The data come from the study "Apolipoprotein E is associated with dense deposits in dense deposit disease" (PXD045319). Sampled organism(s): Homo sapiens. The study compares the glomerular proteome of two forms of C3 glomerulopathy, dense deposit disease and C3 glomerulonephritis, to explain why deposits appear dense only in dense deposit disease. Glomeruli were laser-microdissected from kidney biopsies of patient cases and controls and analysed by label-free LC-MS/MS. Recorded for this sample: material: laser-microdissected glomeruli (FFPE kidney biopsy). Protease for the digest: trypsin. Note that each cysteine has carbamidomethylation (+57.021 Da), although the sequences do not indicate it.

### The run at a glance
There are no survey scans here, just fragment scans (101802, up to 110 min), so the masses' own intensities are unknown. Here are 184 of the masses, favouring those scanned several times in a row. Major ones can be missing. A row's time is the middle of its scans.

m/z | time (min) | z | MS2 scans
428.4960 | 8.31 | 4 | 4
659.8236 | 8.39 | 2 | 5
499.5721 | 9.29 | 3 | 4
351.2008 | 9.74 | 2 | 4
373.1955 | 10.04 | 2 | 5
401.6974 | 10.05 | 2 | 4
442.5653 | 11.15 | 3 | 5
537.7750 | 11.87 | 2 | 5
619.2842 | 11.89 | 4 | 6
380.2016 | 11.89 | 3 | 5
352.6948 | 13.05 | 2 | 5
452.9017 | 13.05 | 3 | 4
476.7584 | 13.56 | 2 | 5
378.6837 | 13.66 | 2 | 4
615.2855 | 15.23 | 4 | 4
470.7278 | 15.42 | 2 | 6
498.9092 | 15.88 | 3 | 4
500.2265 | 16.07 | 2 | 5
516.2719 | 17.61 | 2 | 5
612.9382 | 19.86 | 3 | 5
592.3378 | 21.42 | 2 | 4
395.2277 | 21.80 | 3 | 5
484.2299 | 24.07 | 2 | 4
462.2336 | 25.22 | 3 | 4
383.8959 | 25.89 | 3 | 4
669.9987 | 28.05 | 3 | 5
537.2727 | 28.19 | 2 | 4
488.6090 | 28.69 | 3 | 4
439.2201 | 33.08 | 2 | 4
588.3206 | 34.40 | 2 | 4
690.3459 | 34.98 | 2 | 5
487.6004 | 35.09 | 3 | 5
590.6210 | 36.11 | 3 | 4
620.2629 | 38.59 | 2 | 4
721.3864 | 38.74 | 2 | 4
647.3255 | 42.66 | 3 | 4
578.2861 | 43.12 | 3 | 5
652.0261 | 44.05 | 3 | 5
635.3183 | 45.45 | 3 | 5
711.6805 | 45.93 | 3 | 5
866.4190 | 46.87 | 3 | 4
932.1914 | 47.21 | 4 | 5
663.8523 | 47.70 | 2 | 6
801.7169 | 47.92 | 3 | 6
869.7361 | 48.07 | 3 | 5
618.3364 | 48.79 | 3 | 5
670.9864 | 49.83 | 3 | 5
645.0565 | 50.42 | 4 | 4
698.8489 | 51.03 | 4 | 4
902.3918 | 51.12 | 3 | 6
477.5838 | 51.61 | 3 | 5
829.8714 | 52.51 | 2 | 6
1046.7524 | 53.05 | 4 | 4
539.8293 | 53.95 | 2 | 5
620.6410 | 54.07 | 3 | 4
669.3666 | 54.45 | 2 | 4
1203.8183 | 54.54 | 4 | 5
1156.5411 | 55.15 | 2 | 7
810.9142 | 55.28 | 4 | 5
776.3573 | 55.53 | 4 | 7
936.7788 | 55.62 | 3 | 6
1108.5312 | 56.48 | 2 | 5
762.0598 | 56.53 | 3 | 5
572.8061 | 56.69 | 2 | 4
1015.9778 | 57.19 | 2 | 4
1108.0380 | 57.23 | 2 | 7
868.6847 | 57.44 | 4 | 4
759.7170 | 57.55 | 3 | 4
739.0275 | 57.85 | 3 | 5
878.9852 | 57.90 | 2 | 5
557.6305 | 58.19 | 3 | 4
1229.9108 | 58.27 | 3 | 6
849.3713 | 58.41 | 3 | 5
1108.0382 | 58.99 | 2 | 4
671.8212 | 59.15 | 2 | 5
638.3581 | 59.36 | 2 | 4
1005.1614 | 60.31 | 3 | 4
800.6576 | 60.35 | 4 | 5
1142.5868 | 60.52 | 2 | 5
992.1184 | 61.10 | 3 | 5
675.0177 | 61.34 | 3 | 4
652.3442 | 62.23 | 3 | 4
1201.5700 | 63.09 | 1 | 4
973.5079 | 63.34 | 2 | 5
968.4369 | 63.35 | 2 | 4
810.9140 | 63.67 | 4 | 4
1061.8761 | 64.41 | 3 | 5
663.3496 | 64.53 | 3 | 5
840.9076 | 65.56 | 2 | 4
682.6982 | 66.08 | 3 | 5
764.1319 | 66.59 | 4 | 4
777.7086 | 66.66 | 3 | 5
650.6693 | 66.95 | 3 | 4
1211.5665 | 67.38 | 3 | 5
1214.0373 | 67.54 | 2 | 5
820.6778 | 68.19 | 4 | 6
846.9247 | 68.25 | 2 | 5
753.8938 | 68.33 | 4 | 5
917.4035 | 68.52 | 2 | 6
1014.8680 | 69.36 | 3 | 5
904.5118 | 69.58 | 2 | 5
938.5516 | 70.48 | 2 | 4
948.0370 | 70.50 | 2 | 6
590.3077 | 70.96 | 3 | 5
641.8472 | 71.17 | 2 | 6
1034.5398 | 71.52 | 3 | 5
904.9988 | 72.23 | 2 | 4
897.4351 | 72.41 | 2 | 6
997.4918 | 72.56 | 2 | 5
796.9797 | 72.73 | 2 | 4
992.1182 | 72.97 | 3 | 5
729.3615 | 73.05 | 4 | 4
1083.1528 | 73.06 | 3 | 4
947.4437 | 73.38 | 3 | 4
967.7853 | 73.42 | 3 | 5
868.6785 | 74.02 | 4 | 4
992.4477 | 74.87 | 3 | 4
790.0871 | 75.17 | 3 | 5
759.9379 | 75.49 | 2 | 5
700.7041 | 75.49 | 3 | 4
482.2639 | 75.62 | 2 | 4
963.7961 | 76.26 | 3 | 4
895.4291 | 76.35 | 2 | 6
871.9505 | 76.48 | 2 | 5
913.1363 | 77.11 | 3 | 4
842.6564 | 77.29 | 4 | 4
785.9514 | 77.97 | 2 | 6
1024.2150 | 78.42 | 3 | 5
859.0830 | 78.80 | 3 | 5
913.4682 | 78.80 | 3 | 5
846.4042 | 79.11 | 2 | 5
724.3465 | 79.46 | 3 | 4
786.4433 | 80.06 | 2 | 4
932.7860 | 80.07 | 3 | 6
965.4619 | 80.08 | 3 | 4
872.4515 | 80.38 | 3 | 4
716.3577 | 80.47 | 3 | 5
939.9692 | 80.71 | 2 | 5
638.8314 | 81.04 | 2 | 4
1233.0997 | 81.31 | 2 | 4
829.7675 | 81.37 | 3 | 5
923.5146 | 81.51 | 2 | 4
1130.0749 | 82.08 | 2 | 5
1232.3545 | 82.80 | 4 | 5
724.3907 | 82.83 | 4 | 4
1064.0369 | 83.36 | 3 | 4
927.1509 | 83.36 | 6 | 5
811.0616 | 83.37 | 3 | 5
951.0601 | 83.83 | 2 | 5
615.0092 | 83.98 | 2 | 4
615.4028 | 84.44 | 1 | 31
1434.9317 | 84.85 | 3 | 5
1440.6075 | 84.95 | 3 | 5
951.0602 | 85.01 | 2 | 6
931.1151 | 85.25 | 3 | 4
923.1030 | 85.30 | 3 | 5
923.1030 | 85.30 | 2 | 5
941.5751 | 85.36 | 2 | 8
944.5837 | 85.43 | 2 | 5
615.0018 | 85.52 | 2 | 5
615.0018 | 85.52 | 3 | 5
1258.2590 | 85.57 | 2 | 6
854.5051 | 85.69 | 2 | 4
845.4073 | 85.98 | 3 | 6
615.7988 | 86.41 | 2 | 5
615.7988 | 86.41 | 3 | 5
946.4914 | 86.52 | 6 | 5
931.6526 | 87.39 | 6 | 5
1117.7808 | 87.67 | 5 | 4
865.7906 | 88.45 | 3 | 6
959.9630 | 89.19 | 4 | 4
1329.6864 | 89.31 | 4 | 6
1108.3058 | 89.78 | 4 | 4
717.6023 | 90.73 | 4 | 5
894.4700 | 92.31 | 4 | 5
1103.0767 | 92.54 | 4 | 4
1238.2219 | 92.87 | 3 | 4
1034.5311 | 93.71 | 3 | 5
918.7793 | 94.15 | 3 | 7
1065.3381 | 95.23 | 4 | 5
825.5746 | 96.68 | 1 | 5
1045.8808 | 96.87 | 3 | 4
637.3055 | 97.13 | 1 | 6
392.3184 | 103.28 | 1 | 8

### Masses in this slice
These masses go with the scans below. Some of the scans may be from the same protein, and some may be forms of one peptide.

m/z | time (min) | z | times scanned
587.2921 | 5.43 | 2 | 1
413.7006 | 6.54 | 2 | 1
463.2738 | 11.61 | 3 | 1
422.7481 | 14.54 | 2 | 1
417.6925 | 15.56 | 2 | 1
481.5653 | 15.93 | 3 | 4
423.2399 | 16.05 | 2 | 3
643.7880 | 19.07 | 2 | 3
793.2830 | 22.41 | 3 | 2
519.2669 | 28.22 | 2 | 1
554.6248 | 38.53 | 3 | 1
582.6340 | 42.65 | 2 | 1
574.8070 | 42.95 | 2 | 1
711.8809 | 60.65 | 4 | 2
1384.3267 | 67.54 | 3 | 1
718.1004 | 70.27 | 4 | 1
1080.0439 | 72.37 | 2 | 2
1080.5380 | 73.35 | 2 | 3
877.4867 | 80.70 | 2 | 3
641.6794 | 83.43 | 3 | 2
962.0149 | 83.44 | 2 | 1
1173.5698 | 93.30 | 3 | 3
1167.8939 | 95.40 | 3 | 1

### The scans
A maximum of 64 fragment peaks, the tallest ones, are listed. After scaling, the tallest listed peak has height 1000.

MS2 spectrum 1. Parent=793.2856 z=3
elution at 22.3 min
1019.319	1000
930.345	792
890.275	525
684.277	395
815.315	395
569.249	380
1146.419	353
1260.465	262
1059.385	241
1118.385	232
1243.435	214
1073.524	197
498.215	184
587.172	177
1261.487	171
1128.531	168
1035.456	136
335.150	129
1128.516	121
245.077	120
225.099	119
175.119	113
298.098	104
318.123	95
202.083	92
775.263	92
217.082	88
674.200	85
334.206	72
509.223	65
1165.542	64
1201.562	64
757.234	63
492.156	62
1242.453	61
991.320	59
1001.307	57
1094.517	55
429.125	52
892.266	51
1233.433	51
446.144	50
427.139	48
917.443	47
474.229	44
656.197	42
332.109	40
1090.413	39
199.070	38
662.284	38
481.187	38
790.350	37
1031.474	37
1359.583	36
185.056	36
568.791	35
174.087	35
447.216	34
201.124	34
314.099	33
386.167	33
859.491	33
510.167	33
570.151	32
Ions assigned: 175.119 y1+ +R, 335.150 y2+ +C, 498.215 y3+ +Y, 569.249 y4+ +A, 684.277 y5+ +D, 815.315 y6+ +M, 930.345 y7+ +D, 1059.385 y8+ +E, 1146.419 y9+ +S, 1260.465 y10+ +N, 298.098 b2+ +HC, 427.139 b3+ +E, 587.172 b4+ +C, 674.200 b5+ +S, 890.275 b7+ +TD, 1019.319 b8+ +E, 510.167 b8++, 1118.385 b9+ +V, 318.123 y2-NH3+, 481.187 y3-NH3+, 1242.453 y10-H2O+, 1243.435 y10-NH3+, 656.197 b5-H2O+, 757.234 b6-H2O+, 1001.307 b8-H2O+, 991.320 a8+, 174.087 internal NS-CO, 199.070 internal TD-H2O, 202.083 internal NS, 217.082 internal TD, 245.077 internal DE, 314.099 internal SED-H2O, 332.109 internal SED
Call: HCECSTDEVNSEDMDAYCR, confident, 99%

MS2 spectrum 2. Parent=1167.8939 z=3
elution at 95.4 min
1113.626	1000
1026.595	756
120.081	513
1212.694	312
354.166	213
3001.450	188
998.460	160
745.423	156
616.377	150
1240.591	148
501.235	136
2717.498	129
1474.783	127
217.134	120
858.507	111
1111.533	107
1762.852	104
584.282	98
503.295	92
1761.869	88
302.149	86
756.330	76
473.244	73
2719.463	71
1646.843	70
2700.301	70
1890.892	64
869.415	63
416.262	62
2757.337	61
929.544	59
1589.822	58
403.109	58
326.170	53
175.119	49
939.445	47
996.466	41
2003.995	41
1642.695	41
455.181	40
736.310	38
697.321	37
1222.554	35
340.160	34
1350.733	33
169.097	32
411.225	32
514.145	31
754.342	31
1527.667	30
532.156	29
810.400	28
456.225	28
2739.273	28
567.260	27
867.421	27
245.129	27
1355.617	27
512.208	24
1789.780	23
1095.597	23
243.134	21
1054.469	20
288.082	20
Ions assigned: 175.119 y1+ +R, 416.262 y4+ +GAL, 503.295 y5+ +S, 616.377 y6+ +L, 745.423 y7+ +E, 858.507 y8+ +L, 929.544 y9+ +A, 1026.595 y10+ +P, 1113.626 y11+ +S, 1212.694 y12+ +V, 1474.783 y14+ +DF, 1589.822 y15+ +D, 1646.843 y16+ +G, 1761.869 y17+ +D, 2003.995 y19+ +LE, 2700.301 y26+, 2757.337 y27+ +G, 3001.450 y29+ +PF, 354.166 b3+ +[-17.0265]-QEL, 501.235 b4+ +F, 2739.273 b26-H2O+, 326.170 a3+, 473.244 a4+, 169.097 internal PA, 217.134 internal FP-CO, 243.134 internal EL, 245.129 internal FP, 288.082 internal DGD, 302.149 internal PFG, 340.160 internal GPGQ, 403.109 internal DGDD, 411.225 internal PALE, 456.225 internal PFGPG, 584.282 internal PFGPGQ, 120.081 imm. F
Call: [-17.0265]-QELFPFGPGQGDLELEDGDDFVSPALELSGALR, confident, 99%

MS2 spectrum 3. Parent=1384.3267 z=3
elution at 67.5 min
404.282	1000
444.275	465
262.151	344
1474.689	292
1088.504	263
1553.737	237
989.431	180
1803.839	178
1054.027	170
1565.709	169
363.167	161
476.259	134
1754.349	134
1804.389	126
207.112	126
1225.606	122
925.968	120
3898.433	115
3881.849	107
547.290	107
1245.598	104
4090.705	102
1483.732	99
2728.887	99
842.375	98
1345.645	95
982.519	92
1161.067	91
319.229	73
Ions assigned: 262.151 y2+ +SR, 842.375 y7+, 989.431 y8+ +F, 1088.504 y9+ +V, 1345.645 y12+ +TGV, 1474.689 y13+ +E, 363.167 b3+ +SFQ, 476.259 b4+ +L, 547.290 b5+ +A, 1553.737 b13+, 207.112 a2+
Call: SFQLAVETFHQQHPQVIDVDEVEETGVVFSYNTDSR, probable, 90%

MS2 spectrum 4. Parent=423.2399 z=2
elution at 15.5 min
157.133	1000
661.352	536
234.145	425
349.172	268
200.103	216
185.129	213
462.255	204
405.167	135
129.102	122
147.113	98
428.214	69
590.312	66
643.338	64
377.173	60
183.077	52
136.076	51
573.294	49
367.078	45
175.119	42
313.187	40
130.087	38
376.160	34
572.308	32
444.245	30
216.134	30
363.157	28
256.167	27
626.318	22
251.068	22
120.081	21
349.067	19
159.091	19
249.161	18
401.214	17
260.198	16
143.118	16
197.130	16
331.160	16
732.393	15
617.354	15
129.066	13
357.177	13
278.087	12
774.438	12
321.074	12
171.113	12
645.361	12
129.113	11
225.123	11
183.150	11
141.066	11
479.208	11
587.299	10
Ions assigned: 147.113 y1+ +K, 234.145 y2+ +S, 349.172 y3+ +N[+0.9840], 462.255 y4+ +L, 590.312 y5+ +Q, 661.352 y6+ +A, 774.438 y7+ +I, 185.129 b2+ +AI, 256.167 b3+ +A, 129.102 y1-H2O+, 130.087 y1-NH3+, 216.134 y2-H2O+, 331.160 y3-H2O+, 444.245 y4-H2O+, 572.308 y5-H2O+, 573.294 y5-NH3+, 643.338 y6-H2O+, 157.133 a2+, 200.103 internal AQ, 313.187 internal IAQ, 357.177 internal QLN[+0.9840], 428.214 internal AQLN[+0.9840]
Call: AIAQLN[+0.9840]SK, confident, 99%

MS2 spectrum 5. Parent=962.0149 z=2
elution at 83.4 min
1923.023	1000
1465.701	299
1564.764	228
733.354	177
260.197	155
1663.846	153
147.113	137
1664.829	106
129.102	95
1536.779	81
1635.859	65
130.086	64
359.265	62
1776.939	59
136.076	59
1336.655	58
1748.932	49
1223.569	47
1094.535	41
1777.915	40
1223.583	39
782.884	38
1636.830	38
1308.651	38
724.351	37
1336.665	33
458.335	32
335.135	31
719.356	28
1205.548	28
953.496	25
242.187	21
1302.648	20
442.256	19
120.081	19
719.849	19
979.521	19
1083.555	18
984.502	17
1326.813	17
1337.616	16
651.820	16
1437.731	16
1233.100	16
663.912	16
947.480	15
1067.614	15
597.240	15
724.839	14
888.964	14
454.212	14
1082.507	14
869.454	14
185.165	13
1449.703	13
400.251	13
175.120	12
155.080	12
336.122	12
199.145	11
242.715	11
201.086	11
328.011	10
Ions assigned: 147.113 y1+ +K, 260.197 y2+ +L, 359.265 y3+ +V, 458.335 y4+ +V, 1326.813 y11+, 663.912 y11++, 335.135 b3+ +YGN, 597.240 b5+ +FD, 1094.535 b9+, 1223.569 b10+ +E, 1336.655 b11+ +L, 1465.701 b12+ +E, 733.354 b12++, 1564.764 b13+ +V, 782.884 b13++, 1663.846 b14+ +V, 1776.939 b15+ +L, 888.964 b15++, 129.102 y1-H2O+, 130.086 y1-NH3+, 242.187 y2-H2O+, 1205.548 b10-H2O+, 724.351 b12-H2O++, 724.839 b12-NH3++, 1536.779 a13+, 1748.932 a15+, 953.496 parent-NH3++, 1923.023 parent+, 199.145 internal VV, 120.081 imm. F, 136.076 imm. Y
Call: YGNFDILRDELEVVLK, confident, 99%

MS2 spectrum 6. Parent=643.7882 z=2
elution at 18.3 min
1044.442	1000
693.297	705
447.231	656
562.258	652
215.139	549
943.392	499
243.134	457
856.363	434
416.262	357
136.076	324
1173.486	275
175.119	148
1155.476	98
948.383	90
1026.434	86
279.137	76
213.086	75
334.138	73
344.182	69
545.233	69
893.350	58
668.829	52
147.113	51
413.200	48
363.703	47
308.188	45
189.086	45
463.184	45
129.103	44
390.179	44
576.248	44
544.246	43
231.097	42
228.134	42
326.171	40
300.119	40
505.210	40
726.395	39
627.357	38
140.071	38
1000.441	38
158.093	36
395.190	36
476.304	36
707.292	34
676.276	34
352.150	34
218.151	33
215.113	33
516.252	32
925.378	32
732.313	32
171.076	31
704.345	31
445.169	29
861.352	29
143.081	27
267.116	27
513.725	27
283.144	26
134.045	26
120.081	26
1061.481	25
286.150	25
Ions assigned: 175.119 y1+ +R, 447.231 y4+ +GTN, 562.258 y5+ +D, 693.297 y6+ +M, 856.363 y7+ +Y, 943.392 y8+ +S, 1044.442 y9+ +T, 1173.486 y10+ +E, 243.134 b2+ +IE, 344.182 b3+ +T, 158.093 y1-NH3+, 544.246 y5-H2O+, 545.233 y5-NH3+, 676.276 y6-NH3+, 925.378 y8-H2O+, 1026.434 y9-H2O+, 513.725 y9-H2O++, 1155.476 y10-H2O+, 326.171 b3-H2O+, 413.200 b4-H2O+, 215.139 a2+, 171.076 internal TS-H2O, 189.086 internal TS, 213.086 internal ET-H2O, 231.097 internal ET, 334.138 internal TSY-H2O, 352.150 internal TSY, 136.076 imm. Y
Call: IETSYMDGTNR, confident, 99%

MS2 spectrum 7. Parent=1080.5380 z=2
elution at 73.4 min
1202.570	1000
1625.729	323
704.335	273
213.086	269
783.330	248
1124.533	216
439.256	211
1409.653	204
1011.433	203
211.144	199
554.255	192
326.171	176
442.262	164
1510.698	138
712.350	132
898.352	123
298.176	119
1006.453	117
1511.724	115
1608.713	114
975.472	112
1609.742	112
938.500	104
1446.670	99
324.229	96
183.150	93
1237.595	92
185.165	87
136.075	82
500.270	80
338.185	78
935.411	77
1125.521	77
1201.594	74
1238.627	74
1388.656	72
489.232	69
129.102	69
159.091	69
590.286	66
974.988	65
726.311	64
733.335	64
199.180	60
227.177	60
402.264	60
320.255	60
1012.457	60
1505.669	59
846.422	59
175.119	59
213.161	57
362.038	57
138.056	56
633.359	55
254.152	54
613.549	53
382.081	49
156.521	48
Ions assigned: 590.286 y4+, 935.411 y7+ +TEN[+0.9840], 1006.453 y8+ +A, 1202.570 y10+ +PV, 1388.656 y11+ +W, 1608.713 y13+ +YG, 227.177 b2+ +LL, 324.229 b3+ +P, 439.256 b4+ +D, 129.102 y1-H2O+, 199.180 a2+, 326.171 internal LPD, 489.232 internal PDIY, 136.075 imm. Y, 159.091 imm. W
Call: LLPDIYGWPVATEN[+0.9840]WEQK, possible, 50%

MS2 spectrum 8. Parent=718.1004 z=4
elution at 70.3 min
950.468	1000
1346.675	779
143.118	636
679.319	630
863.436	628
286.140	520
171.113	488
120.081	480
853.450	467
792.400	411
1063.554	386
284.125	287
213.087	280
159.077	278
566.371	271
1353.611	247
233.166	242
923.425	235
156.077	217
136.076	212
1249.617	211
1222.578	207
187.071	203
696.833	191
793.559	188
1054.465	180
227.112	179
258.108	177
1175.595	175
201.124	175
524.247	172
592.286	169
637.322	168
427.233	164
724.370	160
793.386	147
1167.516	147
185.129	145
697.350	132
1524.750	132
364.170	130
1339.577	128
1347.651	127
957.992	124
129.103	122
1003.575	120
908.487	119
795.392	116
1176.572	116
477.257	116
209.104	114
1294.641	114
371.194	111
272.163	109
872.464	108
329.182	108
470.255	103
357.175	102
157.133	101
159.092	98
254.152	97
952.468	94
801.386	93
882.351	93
Ions assigned: -
Call: unidentified

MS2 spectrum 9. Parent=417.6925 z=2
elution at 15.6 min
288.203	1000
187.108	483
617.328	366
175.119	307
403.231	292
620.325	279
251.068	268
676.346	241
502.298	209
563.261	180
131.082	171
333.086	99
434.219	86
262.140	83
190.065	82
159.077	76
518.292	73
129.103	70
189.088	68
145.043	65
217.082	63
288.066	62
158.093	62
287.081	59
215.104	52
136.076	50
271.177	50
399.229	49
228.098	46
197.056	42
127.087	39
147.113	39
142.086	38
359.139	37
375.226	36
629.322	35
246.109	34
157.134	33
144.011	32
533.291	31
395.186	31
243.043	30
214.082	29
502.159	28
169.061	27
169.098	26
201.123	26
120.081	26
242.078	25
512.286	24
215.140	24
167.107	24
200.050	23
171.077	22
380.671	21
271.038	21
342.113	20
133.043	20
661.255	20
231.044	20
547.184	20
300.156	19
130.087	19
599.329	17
Ions assigned: 175.119 y1+ +R, 288.203 y2+ +L, 403.231 y3+ +D, 563.261 y4+ +C, 547.184 b5+, 158.093 y1-NH3+, 271.177 y2-NH3+, 661.255 y5-NH3+, 129.103 a2+, 333.086 internal GDC, 133.043 imm. C(cam)
Call: VGDCDLR, probable, 95%

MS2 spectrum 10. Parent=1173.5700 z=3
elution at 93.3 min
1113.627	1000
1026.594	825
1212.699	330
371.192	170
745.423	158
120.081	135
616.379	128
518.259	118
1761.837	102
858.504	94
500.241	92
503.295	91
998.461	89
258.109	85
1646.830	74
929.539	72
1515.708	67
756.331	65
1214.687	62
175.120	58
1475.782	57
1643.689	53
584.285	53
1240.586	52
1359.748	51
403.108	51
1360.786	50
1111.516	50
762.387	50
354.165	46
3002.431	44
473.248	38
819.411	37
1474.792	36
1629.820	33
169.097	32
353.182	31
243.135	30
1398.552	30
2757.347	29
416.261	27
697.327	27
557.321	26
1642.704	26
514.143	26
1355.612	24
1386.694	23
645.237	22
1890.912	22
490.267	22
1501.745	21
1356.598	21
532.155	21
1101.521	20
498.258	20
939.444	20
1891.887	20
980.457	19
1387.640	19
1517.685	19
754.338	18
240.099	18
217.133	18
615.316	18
Compared with scan 2, the neutral mass is about 17.03 Da heavier. The peaks in common include scan 2's y9+, y10+, y11+, y12+, y14+, y16+, y17+ and y27+. Shifted by that mass: that scan's b3+ to 371.192, b4+ to 518.259.
Ions assigned: 175.120 y1+ +R, 416.261 y4+ +GAL, 503.295 y5+ +S, 616.379 y6+ +L, 745.423 y7+ +E, 858.504 y8+ +L, 929.539 y9+ +A, 1026.594 y10+ +P, 1113.627 y11+ +S, 557.321 y11++, 1212.699 y12+ +V, 1359.748 y13+ +F, 1474.792 y14+ +D, 1646.830 y16+ +GD, 1761.837 y17+ +D, 1890.912 y18+ +E, 2757.347 y27+, 258.109 b2+ +QE, 371.192 b3+ +L, 518.259 b4+ +F, 615.316 b5+ +P, 762.387 b6+ +F, 819.411 b7+ +G, 1101.521 b10+ +PGQ, 1386.694 b13+ +GDL, 1515.708 b14+ +E, 1629.820 y16-NH3+, 240.099 b2-H2O+, 353.182 b3-H2O+, 354.165 b3-NH3+, 500.241 b4-H2O+, 490.267 a4+, 169.097 internal PA, 243.135 internal EL, 403.108 internal DGDD, 584.285 internal PFGPGQ, 120.081 imm. F
Call: QELFPFGPGQGDLELEDGDDFVSPALELSGALR, confident, 99%

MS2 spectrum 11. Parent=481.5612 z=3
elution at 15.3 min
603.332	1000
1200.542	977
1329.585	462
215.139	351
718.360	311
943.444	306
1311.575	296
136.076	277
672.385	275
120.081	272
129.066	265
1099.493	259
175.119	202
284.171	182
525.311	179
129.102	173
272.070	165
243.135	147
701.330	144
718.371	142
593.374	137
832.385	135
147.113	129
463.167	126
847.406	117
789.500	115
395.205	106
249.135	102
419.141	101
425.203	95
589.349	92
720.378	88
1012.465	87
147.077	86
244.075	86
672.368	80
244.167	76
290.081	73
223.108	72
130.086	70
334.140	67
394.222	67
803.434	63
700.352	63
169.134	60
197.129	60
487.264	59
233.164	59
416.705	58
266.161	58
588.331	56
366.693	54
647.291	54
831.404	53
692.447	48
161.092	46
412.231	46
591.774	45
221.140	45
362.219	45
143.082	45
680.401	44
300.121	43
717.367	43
Compared with scan 6, this peptide measures about 156.10 Da heavier. Shared peaks include that scan's b2+ and y1+. Shifted by that mass: scan 6's y4+ to 603.332 (y5+ here), y5+ to 718.360 (y6+ here), y7+ to 1012.465 (y8+ here), y8+ to 1099.493 (y9+ here), y9+ to 1200.542 (y10+ here).
Ions assigned: 175.119 y1+ +R, 603.332 y5+, 718.360 y6+ +D, 425.203 y7++ +M, 1012.465 y8+ +Y, 1099.493 y9+ +S, 1200.542 y10+ +T, 1329.585 y11+ +E, 243.135 b2+ +IE, 700.352 y6-H2O+, 701.330 y6-NH3+, 591.774 y10-H2O++, 1311.575 y11-H2O+, 215.139 a2+, 136.076 imm. Y
Call: IETSYMDGTNRR, confident, 99%

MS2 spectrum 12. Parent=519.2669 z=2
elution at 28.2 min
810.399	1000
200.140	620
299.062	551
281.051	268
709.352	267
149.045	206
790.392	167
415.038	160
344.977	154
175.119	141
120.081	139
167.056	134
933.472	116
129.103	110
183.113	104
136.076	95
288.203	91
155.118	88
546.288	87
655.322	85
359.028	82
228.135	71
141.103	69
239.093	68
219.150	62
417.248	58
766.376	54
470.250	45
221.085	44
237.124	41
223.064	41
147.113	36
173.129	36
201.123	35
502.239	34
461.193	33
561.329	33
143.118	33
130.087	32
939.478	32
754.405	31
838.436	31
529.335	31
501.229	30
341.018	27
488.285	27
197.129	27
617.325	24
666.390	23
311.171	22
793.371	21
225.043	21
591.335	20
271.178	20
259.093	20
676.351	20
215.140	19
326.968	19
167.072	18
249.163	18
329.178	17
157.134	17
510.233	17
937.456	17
Ions assigned: 175.119 y1+ +R, 288.203 y2+ +L, 417.248 y3+ +E, 546.288 y4+ +E, 709.352 y5+ +Y, 810.399 y6+ +T, 228.135 b2+ +NI, 329.178 b3+ +T, 271.178 y2-NH3+, 793.371 y6-NH3+, 311.171 b3-H2O+, 200.140 a2+, 197.129 internal IT-H2O, 215.140 internal IT, 259.093 internal EE, 136.076 imm. Y
Call: NITYEELR, confident, 99%

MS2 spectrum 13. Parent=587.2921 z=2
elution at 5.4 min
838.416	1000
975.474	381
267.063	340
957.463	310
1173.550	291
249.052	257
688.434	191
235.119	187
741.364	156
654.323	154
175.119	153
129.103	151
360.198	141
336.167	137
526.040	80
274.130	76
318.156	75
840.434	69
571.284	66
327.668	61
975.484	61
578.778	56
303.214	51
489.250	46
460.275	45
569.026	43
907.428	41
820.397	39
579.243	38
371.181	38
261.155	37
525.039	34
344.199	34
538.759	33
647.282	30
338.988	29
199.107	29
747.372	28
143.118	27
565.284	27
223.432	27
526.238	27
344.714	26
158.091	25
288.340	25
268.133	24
Ions assigned: 175.119 y1+ +R, 654.323 y6+, 327.668 y6++, 741.364 y7+ +S, 371.181 y7++, 838.416 y8+ +P, 975.474 y9+ +H, 199.107 b2+ +TP, 336.167 b3+ +H, 158.091 y1-NH3+, 820.397 y8-H2O+, 957.463 y9-H2O+, 318.156 b3-H2O+, 578.778 parent-NH3++, 235.119 internal PH
Call: TPHPSPAHSSR, confident, 99%

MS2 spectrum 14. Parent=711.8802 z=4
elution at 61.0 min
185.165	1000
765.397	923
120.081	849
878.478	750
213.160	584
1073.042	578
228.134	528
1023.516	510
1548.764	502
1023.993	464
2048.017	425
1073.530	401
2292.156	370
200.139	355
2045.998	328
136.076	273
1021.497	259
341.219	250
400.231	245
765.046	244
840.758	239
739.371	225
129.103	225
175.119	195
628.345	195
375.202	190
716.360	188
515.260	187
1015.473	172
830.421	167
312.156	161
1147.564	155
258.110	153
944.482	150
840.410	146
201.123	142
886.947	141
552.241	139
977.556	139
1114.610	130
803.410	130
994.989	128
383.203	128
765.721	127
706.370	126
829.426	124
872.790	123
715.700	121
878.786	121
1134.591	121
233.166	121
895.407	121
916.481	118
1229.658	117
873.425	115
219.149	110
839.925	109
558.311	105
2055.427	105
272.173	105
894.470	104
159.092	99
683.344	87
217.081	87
Ions assigned: 175.119 y1+ +R, 272.173 y2+ +P, 400.231 y3+ +Q, 515.260 y4+ +D, 628.345 y5+ +I, 765.397 y6+ +H, 383.203 y6++, 878.478 y7+ +I, 977.556 y8+ +V, 1114.610 y9+ +H, 1229.658 y10+ +N[+0.9840], 829.426 y14++, 886.947 y15++ +D, 944.482 y16++ +D, 994.989 y17++ +T, 2045.998 y18+ +G, 1023.516 y18++, 1073.042 y19++ +V, 715.700 y19+++, 2292.156 y20+ +F, 840.410 y22+++ +NL, 213.160 b2+ +VL, 706.370 b13-H2O++, 185.165 a2+, 200.139 internal IN-CO, 217.081 internal TD, 228.134 internal IN, 341.219 internal LIN, 375.202 internal NLF, 120.081 imm. F
Call: VLINLFVGTDDKNSVN[+0.9840]HVIHIDQPR, likely, 75% or VLINLFVGTDDKN[+0.9840]SVNHVIHIDQPR, unlikely, 20%

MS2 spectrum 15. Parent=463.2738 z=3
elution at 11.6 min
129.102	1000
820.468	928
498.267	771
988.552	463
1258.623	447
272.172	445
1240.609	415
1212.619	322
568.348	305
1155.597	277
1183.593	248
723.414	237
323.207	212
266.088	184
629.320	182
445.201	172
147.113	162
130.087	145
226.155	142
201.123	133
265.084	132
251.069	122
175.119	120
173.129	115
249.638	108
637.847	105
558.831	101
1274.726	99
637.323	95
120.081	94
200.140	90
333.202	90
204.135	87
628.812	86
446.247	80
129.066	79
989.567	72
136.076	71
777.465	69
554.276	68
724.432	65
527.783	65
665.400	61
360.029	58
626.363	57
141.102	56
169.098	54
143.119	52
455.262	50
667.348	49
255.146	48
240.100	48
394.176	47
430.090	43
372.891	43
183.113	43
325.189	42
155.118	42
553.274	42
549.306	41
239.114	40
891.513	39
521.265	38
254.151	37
Ions assigned: 175.119 y1+ +R, 272.172 y2+ +P, 498.267 y4+ +PE, 249.638 y4++, 626.363 y5+ +K, 723.414 y6+ +P, 820.468 y7+ +P, 891.513 y8+ +A, 988.552 y9+ +P, 372.891 y10+++ +K, 1274.726 y12+ +SA, 201.123 b2+ +LS, 568.348 b6+, 665.400 b7+ +P, 333.202 b7++, 558.831 b11++, 255.146 y2-NH3+, 183.113 b2-H2O+, 254.151 b3-H2O+, 173.129 a2+, 141.102 internal PA-CO, 169.098 internal PA, 200.140 internal AK, 226.155 internal KP, 323.207 internal PPK, 549.306 internal PPKPE
Call: LSAKPAPPKPEPR, confident, 99%

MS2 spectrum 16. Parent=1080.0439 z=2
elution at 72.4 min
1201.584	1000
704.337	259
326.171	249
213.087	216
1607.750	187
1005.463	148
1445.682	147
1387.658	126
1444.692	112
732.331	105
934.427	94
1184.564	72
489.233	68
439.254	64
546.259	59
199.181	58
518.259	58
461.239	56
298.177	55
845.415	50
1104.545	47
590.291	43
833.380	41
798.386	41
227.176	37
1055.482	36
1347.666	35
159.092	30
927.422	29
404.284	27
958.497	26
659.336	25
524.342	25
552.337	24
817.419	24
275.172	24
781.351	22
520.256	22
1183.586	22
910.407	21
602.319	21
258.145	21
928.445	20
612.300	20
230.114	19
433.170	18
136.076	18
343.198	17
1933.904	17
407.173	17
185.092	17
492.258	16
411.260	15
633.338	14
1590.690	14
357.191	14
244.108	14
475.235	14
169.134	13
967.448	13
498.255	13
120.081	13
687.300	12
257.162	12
Ions assigned: 275.172 y2+ +QK, 590.291 y4+ +WE, 704.337 y5+ +N, 833.380 y6+ +E, 934.427 y7+ +T, 1005.463 y8+ +A, 1104.545 y9+ +V, 1201.584 y10+ +P, 1387.658 y11+ +W, 1444.692 y12+ +G, 1607.750 y13+ +Y, 227.176 b2+ +LL, 439.254 b4+ +PD, 552.337 b5+ +I, 958.497 b8+ +YGW, 257.162 y2-H2O+, 258.145 y2-NH3+, 687.300 y5-NH3+, 1183.586 y10-H2O+, 1184.564 y10-NH3+, 199.181 a2+, 411.260 a4+, 524.342 a5+, 185.092 internal PD-CO, 213.087 internal PD, 244.108 internal GW, 326.171 internal LPD, 407.173 internal YGW, 489.233 internal PDIY, 498.255 internal PVATE, 520.256 internal IYGW, 546.259 internal PDIYG, 612.300 internal PVATEN, 732.331 internal PDIYGW, 136.076 imm. Y, 159.092 imm. W
Call: LLPDIYGWPVATENWEQK, confident, 99%

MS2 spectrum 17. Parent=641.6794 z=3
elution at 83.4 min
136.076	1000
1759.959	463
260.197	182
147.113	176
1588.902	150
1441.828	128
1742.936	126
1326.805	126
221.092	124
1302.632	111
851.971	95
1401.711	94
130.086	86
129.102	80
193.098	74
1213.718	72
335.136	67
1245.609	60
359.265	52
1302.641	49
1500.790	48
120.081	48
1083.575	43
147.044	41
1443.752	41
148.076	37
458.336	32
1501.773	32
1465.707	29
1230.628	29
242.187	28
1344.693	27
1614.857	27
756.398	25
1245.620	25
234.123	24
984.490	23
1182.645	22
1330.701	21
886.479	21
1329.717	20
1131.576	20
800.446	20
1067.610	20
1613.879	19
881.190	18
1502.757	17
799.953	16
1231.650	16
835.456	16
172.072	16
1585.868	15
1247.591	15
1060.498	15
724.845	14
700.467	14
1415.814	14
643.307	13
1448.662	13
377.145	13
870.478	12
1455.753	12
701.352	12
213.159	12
The same neutral mass as scan 5, in a different charge state and at about the same time. Recurring here: scan 5's b3+, b12+, y1+, y2+, y3+, y4+ and y11+.
Ions assigned: 147.113 y1+ +K, 260.197 y2+ +L, 359.265 y3+ +V, 458.336 y4+ +V, 700.467 y6+ +LE, 1213.718 y10+, 1326.805 y11+ +I, 1441.828 y12+ +D, 1588.902 y13+ +F, 851.971 y14++ +N, 1759.959 y15+ +G, 221.092 b2+ +YG, 335.136 b3+ +N, 1465.707 b12+, 129.102 y1-H2O+, 130.086 y1-NH3+, 242.187 y2-H2O+, 1742.936 y15-NH3+, 1448.662 b12-NH3+, 724.845 b12-NH3++, 193.098 a2+, 172.072 internal GN, 213.159 internal VL, 377.145 internal NFD, 120.081 imm. F, 136.076 imm. Y
Call: YGNFDILRDELEVVLK, confident, 99%

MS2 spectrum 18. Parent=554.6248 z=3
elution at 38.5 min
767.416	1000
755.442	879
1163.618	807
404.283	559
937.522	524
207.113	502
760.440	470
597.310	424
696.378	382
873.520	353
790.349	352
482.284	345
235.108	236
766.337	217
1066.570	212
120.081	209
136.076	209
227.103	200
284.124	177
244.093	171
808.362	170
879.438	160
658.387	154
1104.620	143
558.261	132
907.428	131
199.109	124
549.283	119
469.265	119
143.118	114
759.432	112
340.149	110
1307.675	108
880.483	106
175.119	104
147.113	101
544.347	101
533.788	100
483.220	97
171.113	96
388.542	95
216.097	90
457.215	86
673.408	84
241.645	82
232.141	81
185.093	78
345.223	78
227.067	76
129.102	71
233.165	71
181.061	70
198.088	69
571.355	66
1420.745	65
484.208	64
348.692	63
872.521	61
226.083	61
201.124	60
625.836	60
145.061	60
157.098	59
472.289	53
Ions assigned: 175.119 y1+ +R, 472.289 y4+ +LSP, 571.355 y5+ +V, 658.387 y6+ +S, 755.442 y7+ +P, 1104.620 y10+ +YSV, 457.215 b5+, 558.261 b6+ +T, 808.362 b8+ +YS, 907.428 b9+ +V, 790.349 b8-H2O+, 879.438 a9+, 136.076 imm. Y
Call: RGGADTYSVPSVLSPR, confident, 99%
Likely co-fragmented peptide: QDLGSPEGIAVDHLGR [z=3] - 232.141 y2+, 244.093 b2+, 345.223 y3+, 482.284 y4+, 597.310 y5+, 696.378 y6+, 767.416 y7+, 937.522 y9+, 1066.570 y10+, 1163.618 y11+, 1307.675 y13+, 1420.745 y14+

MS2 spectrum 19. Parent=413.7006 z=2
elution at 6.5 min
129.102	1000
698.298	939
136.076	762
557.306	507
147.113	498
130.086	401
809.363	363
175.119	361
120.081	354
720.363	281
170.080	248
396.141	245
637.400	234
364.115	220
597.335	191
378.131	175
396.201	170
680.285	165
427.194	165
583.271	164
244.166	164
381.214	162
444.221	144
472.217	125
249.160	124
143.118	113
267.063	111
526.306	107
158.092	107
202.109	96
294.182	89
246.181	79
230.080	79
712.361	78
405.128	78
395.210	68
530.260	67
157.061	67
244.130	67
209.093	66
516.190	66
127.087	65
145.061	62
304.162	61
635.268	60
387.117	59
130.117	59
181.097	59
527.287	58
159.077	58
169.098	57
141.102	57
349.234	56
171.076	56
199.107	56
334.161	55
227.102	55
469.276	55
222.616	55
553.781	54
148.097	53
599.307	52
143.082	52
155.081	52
Ions assigned: 147.113 y1+ +K, 294.182 y2+ +F, 381.214 y3+ +S, 583.271 y5+ +SD, 698.298 y6+ +D, 244.130 b2+ +KD, 680.285 b6+, 129.102 y1-H2O+, 130.086 y1-NH3+, 227.102 b2-NH3+, 516.190 b5-NH3+, 405.128 internal DSDS, 120.081 imm. F
Call: KDSDSFK, confident, 99%

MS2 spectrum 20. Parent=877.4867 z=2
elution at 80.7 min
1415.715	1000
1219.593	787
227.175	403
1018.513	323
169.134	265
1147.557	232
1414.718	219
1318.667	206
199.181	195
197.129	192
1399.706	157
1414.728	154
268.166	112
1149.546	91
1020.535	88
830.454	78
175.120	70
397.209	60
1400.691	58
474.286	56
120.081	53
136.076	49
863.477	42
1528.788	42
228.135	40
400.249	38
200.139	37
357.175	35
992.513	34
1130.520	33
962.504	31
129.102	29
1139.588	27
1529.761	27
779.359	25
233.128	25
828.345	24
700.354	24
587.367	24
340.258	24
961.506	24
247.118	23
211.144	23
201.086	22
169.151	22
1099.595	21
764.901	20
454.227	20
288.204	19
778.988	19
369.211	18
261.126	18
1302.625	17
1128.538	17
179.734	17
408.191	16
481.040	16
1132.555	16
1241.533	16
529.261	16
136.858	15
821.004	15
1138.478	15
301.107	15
Ions assigned: 175.120 y1+ +R, 288.204 y2+ +L, 474.286 y3+ +W, 587.367 y4+ +I, 830.454 y6+ +NE, 1018.513 y8+ +GM, 1147.557 y9+ +E, 1414.718 y12+ +PVA, 227.175 b2+ +LL, 340.258 b3+ +I, 1130.520 y9-NH3+, 199.181 a2+, 268.166 internal PVA, 357.175 internal NEI, 397.209 internal PVAE, 454.227 internal PVAEG
Call: LLIPVAEGMNEIWLR, confident, 99%

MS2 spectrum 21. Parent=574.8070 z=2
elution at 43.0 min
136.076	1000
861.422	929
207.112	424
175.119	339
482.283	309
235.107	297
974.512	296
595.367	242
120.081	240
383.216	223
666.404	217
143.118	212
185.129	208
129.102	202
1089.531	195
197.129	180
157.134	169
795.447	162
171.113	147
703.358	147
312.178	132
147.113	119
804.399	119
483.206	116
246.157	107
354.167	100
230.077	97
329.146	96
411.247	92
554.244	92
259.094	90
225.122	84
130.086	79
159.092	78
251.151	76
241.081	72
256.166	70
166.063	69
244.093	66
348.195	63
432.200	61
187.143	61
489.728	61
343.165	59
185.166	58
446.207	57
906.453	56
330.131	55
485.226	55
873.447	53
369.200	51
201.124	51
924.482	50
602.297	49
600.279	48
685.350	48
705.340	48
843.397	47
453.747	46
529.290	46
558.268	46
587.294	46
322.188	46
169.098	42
Ions assigned: 175.119 y1+ +R, 246.157 y2+ +A, 383.216 y3+ +H, 482.283 y4+ +V, 595.367 y5+ +L, 666.404 y6+ +A, 795.447 y7+ +E, 924.482 y8+ +E, 225.122 b2+ +[-17.0265]-QL, 354.167 b3+ +E, 483.206 b4+ +E, 554.244 b5+ +A, 974.512 b9+, 453.747 y8-H2O++, 207.112 b2-H2O+, 197.129 a2+, 330.131 internal EEA
Call: [-17.0265]-QLEEALVHAR, confident, 99%

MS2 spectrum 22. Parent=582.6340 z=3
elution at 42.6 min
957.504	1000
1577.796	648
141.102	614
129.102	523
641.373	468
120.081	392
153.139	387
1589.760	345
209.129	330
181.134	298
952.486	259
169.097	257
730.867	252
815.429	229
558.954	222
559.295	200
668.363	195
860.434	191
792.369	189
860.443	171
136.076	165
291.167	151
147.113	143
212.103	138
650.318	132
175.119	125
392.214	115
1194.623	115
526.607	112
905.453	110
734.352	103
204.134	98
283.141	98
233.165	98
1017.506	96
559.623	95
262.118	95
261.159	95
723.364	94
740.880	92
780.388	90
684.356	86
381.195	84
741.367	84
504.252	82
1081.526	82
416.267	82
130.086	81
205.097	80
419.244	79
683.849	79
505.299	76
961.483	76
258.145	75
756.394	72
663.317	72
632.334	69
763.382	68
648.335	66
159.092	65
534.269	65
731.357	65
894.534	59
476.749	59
Ions assigned: 147.113 y1+ +K, 204.134 y2+ +G, 291.167 y3+ +S, 392.214 y4+ +T, 505.299 y5+ +L, 668.363 y6+ +Y, 815.429 y7+ +F, 952.486 y8+ +H, 476.749 y8++, 1081.526 y9+ +E, 1194.623 y10+ +L, 648.335 y11++ +T, 683.849 y12++ +A, 740.880 y13++ +N, 1577.796 y14+ +P, 526.607 y14+++, 558.954 y15+++ +P, 169.097 b2+ +AP, 129.102 y1-H2O+, 130.086 y1-NH3+, 780.388 y14-H2O++, 534.269 b6-H2O+, 763.382 b14-NH3++, 141.102 a2+, 283.141 internal PNA, 120.081 imm. F, 136.076 imm. Y, 684.356 y12++ iso1
Call: APPNATLEHFYLTSGK, confident, 99%

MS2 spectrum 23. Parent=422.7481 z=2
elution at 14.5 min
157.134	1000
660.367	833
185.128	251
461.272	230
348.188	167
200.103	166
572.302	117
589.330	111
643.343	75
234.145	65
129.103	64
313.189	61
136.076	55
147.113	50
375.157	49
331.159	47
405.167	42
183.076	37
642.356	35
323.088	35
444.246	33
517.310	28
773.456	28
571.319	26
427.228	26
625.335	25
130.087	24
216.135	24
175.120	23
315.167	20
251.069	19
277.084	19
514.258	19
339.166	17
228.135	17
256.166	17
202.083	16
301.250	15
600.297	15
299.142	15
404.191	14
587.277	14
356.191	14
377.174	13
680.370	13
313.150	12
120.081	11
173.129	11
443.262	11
Compared with scan 4, the neutral mass is about 0.98 Da lighter. Recurring here: scan 4's b2+, b3+, y1+ and y2+. Shifted by that mass: that scan's y3+ to 348.188, y4+ to 461.272, y5+ to 589.330, y6+ to 660.367, y7+ to 773.456.
Ions assigned: 147.113 y1+ +K, 234.145 y2+ +S, 348.188 y3+ +N, 461.272 y4+ +L, 589.330 y5+ +Q, 660.367 y6+ +A, 773.456 y7+ +I, 185.128 b2+ +AI, 256.166 b3+ +A, 129.103 y1-H2O+, 130.087 y1-NH3+, 216.135 y2-H2O+, 331.159 y3-NH3+, 443.262 y4-H2O+, 444.246 y4-NH3+, 571.319 y5-H2O+, 572.302 y5-NH3+, 642.356 y6-H2O+, 643.343 y6-NH3+, 680.370 b7-H2O+, 157.134 a2+, 200.103 internal AQ, 202.083 internal NS, 228.135 internal LN, 313.189 internal IAQ, 315.167 internal LNS, 356.191 internal QLN, 427.228 internal AQLN
Call: AIAQLNSK, confident, 99%

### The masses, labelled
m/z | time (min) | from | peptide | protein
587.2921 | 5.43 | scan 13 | TPHPSPAHSSR | RIPOR1
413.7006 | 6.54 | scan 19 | KDSDSFK | ITGB1
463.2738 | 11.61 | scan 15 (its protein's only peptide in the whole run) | LSAKPAPPKPEPR | HMGN4 (rests on one peptide)
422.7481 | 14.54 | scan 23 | AIAQLNSK | MME
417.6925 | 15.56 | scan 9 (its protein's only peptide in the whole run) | VGDCDLR | CLEC14A (rests on one peptide)
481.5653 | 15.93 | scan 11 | IETSYMDGTNRR | NID1
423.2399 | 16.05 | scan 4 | AIAQLN[+0.9840]SK | MME
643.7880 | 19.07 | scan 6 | IETSYMDGTNR | NID1
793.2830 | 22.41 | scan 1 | HCECSTDEVNSEDMDAYCR | ITGB1
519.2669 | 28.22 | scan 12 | NITYEELR | OCIAD1
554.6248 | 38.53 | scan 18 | RGGADTYSVPSVLSPR | NID1
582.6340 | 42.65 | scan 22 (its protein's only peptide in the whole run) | APPNATLEHFYLTSGK | CERS2 (rests on one peptide)
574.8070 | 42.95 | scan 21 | [-17.0265]-QLEEALVHAR | CGNL1
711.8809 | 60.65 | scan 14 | VLINLFVGTDDKNSVN[+0.9840]HVIHIDQPR (site uncertain) | MME
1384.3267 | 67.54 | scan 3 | SFQLAVETFHQQHPQVIDVDEVEETGVVFSYNTDSR | NID1
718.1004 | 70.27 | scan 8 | not assigned | -
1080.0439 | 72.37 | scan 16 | LLPDIYGWPVATENWEQK | MME
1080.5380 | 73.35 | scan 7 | LLPDIYGWPVATEN[+0.9840]WEQK (only a guess) | MME, if the peptide is right
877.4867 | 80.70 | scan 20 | LLIPVAEGMNEIWLR | FERMT2
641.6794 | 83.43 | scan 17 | YGNFDILRDELEVVLK | MME
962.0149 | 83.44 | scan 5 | YGNFDILRDELEVVLK | MME
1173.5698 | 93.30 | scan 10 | QELFPFGPGQGDLELEDGDDFVSPALELSGALR | NID1
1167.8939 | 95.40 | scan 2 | [-17.0265]-QELFPFGPGQGDLELEDGDDFVSPALELSGALR | NID1

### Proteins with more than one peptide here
- Scans 1 and 19: 2 peptides of Integrin beta-1 (ITGB1, P05556). These scans cover residues 438-444 and 499-517 of its 798 residues.
- Scans 2, 3, 6, 10, 11 and 18: 5 peptides of Nidogen-1 (NID1, P14543). These scans cover residues 32-64, 320-335, 352-387 and 1090-1101 of its 1247 residues.
- Scans 4, 5, 14, 16, 17 and 23: 4 peptides of Neprilysin (MME, P08473). These scans cover residues 104-119, 160-177, 187-194 and 199-223 of its 750 residues. Scan 7 may belong here too.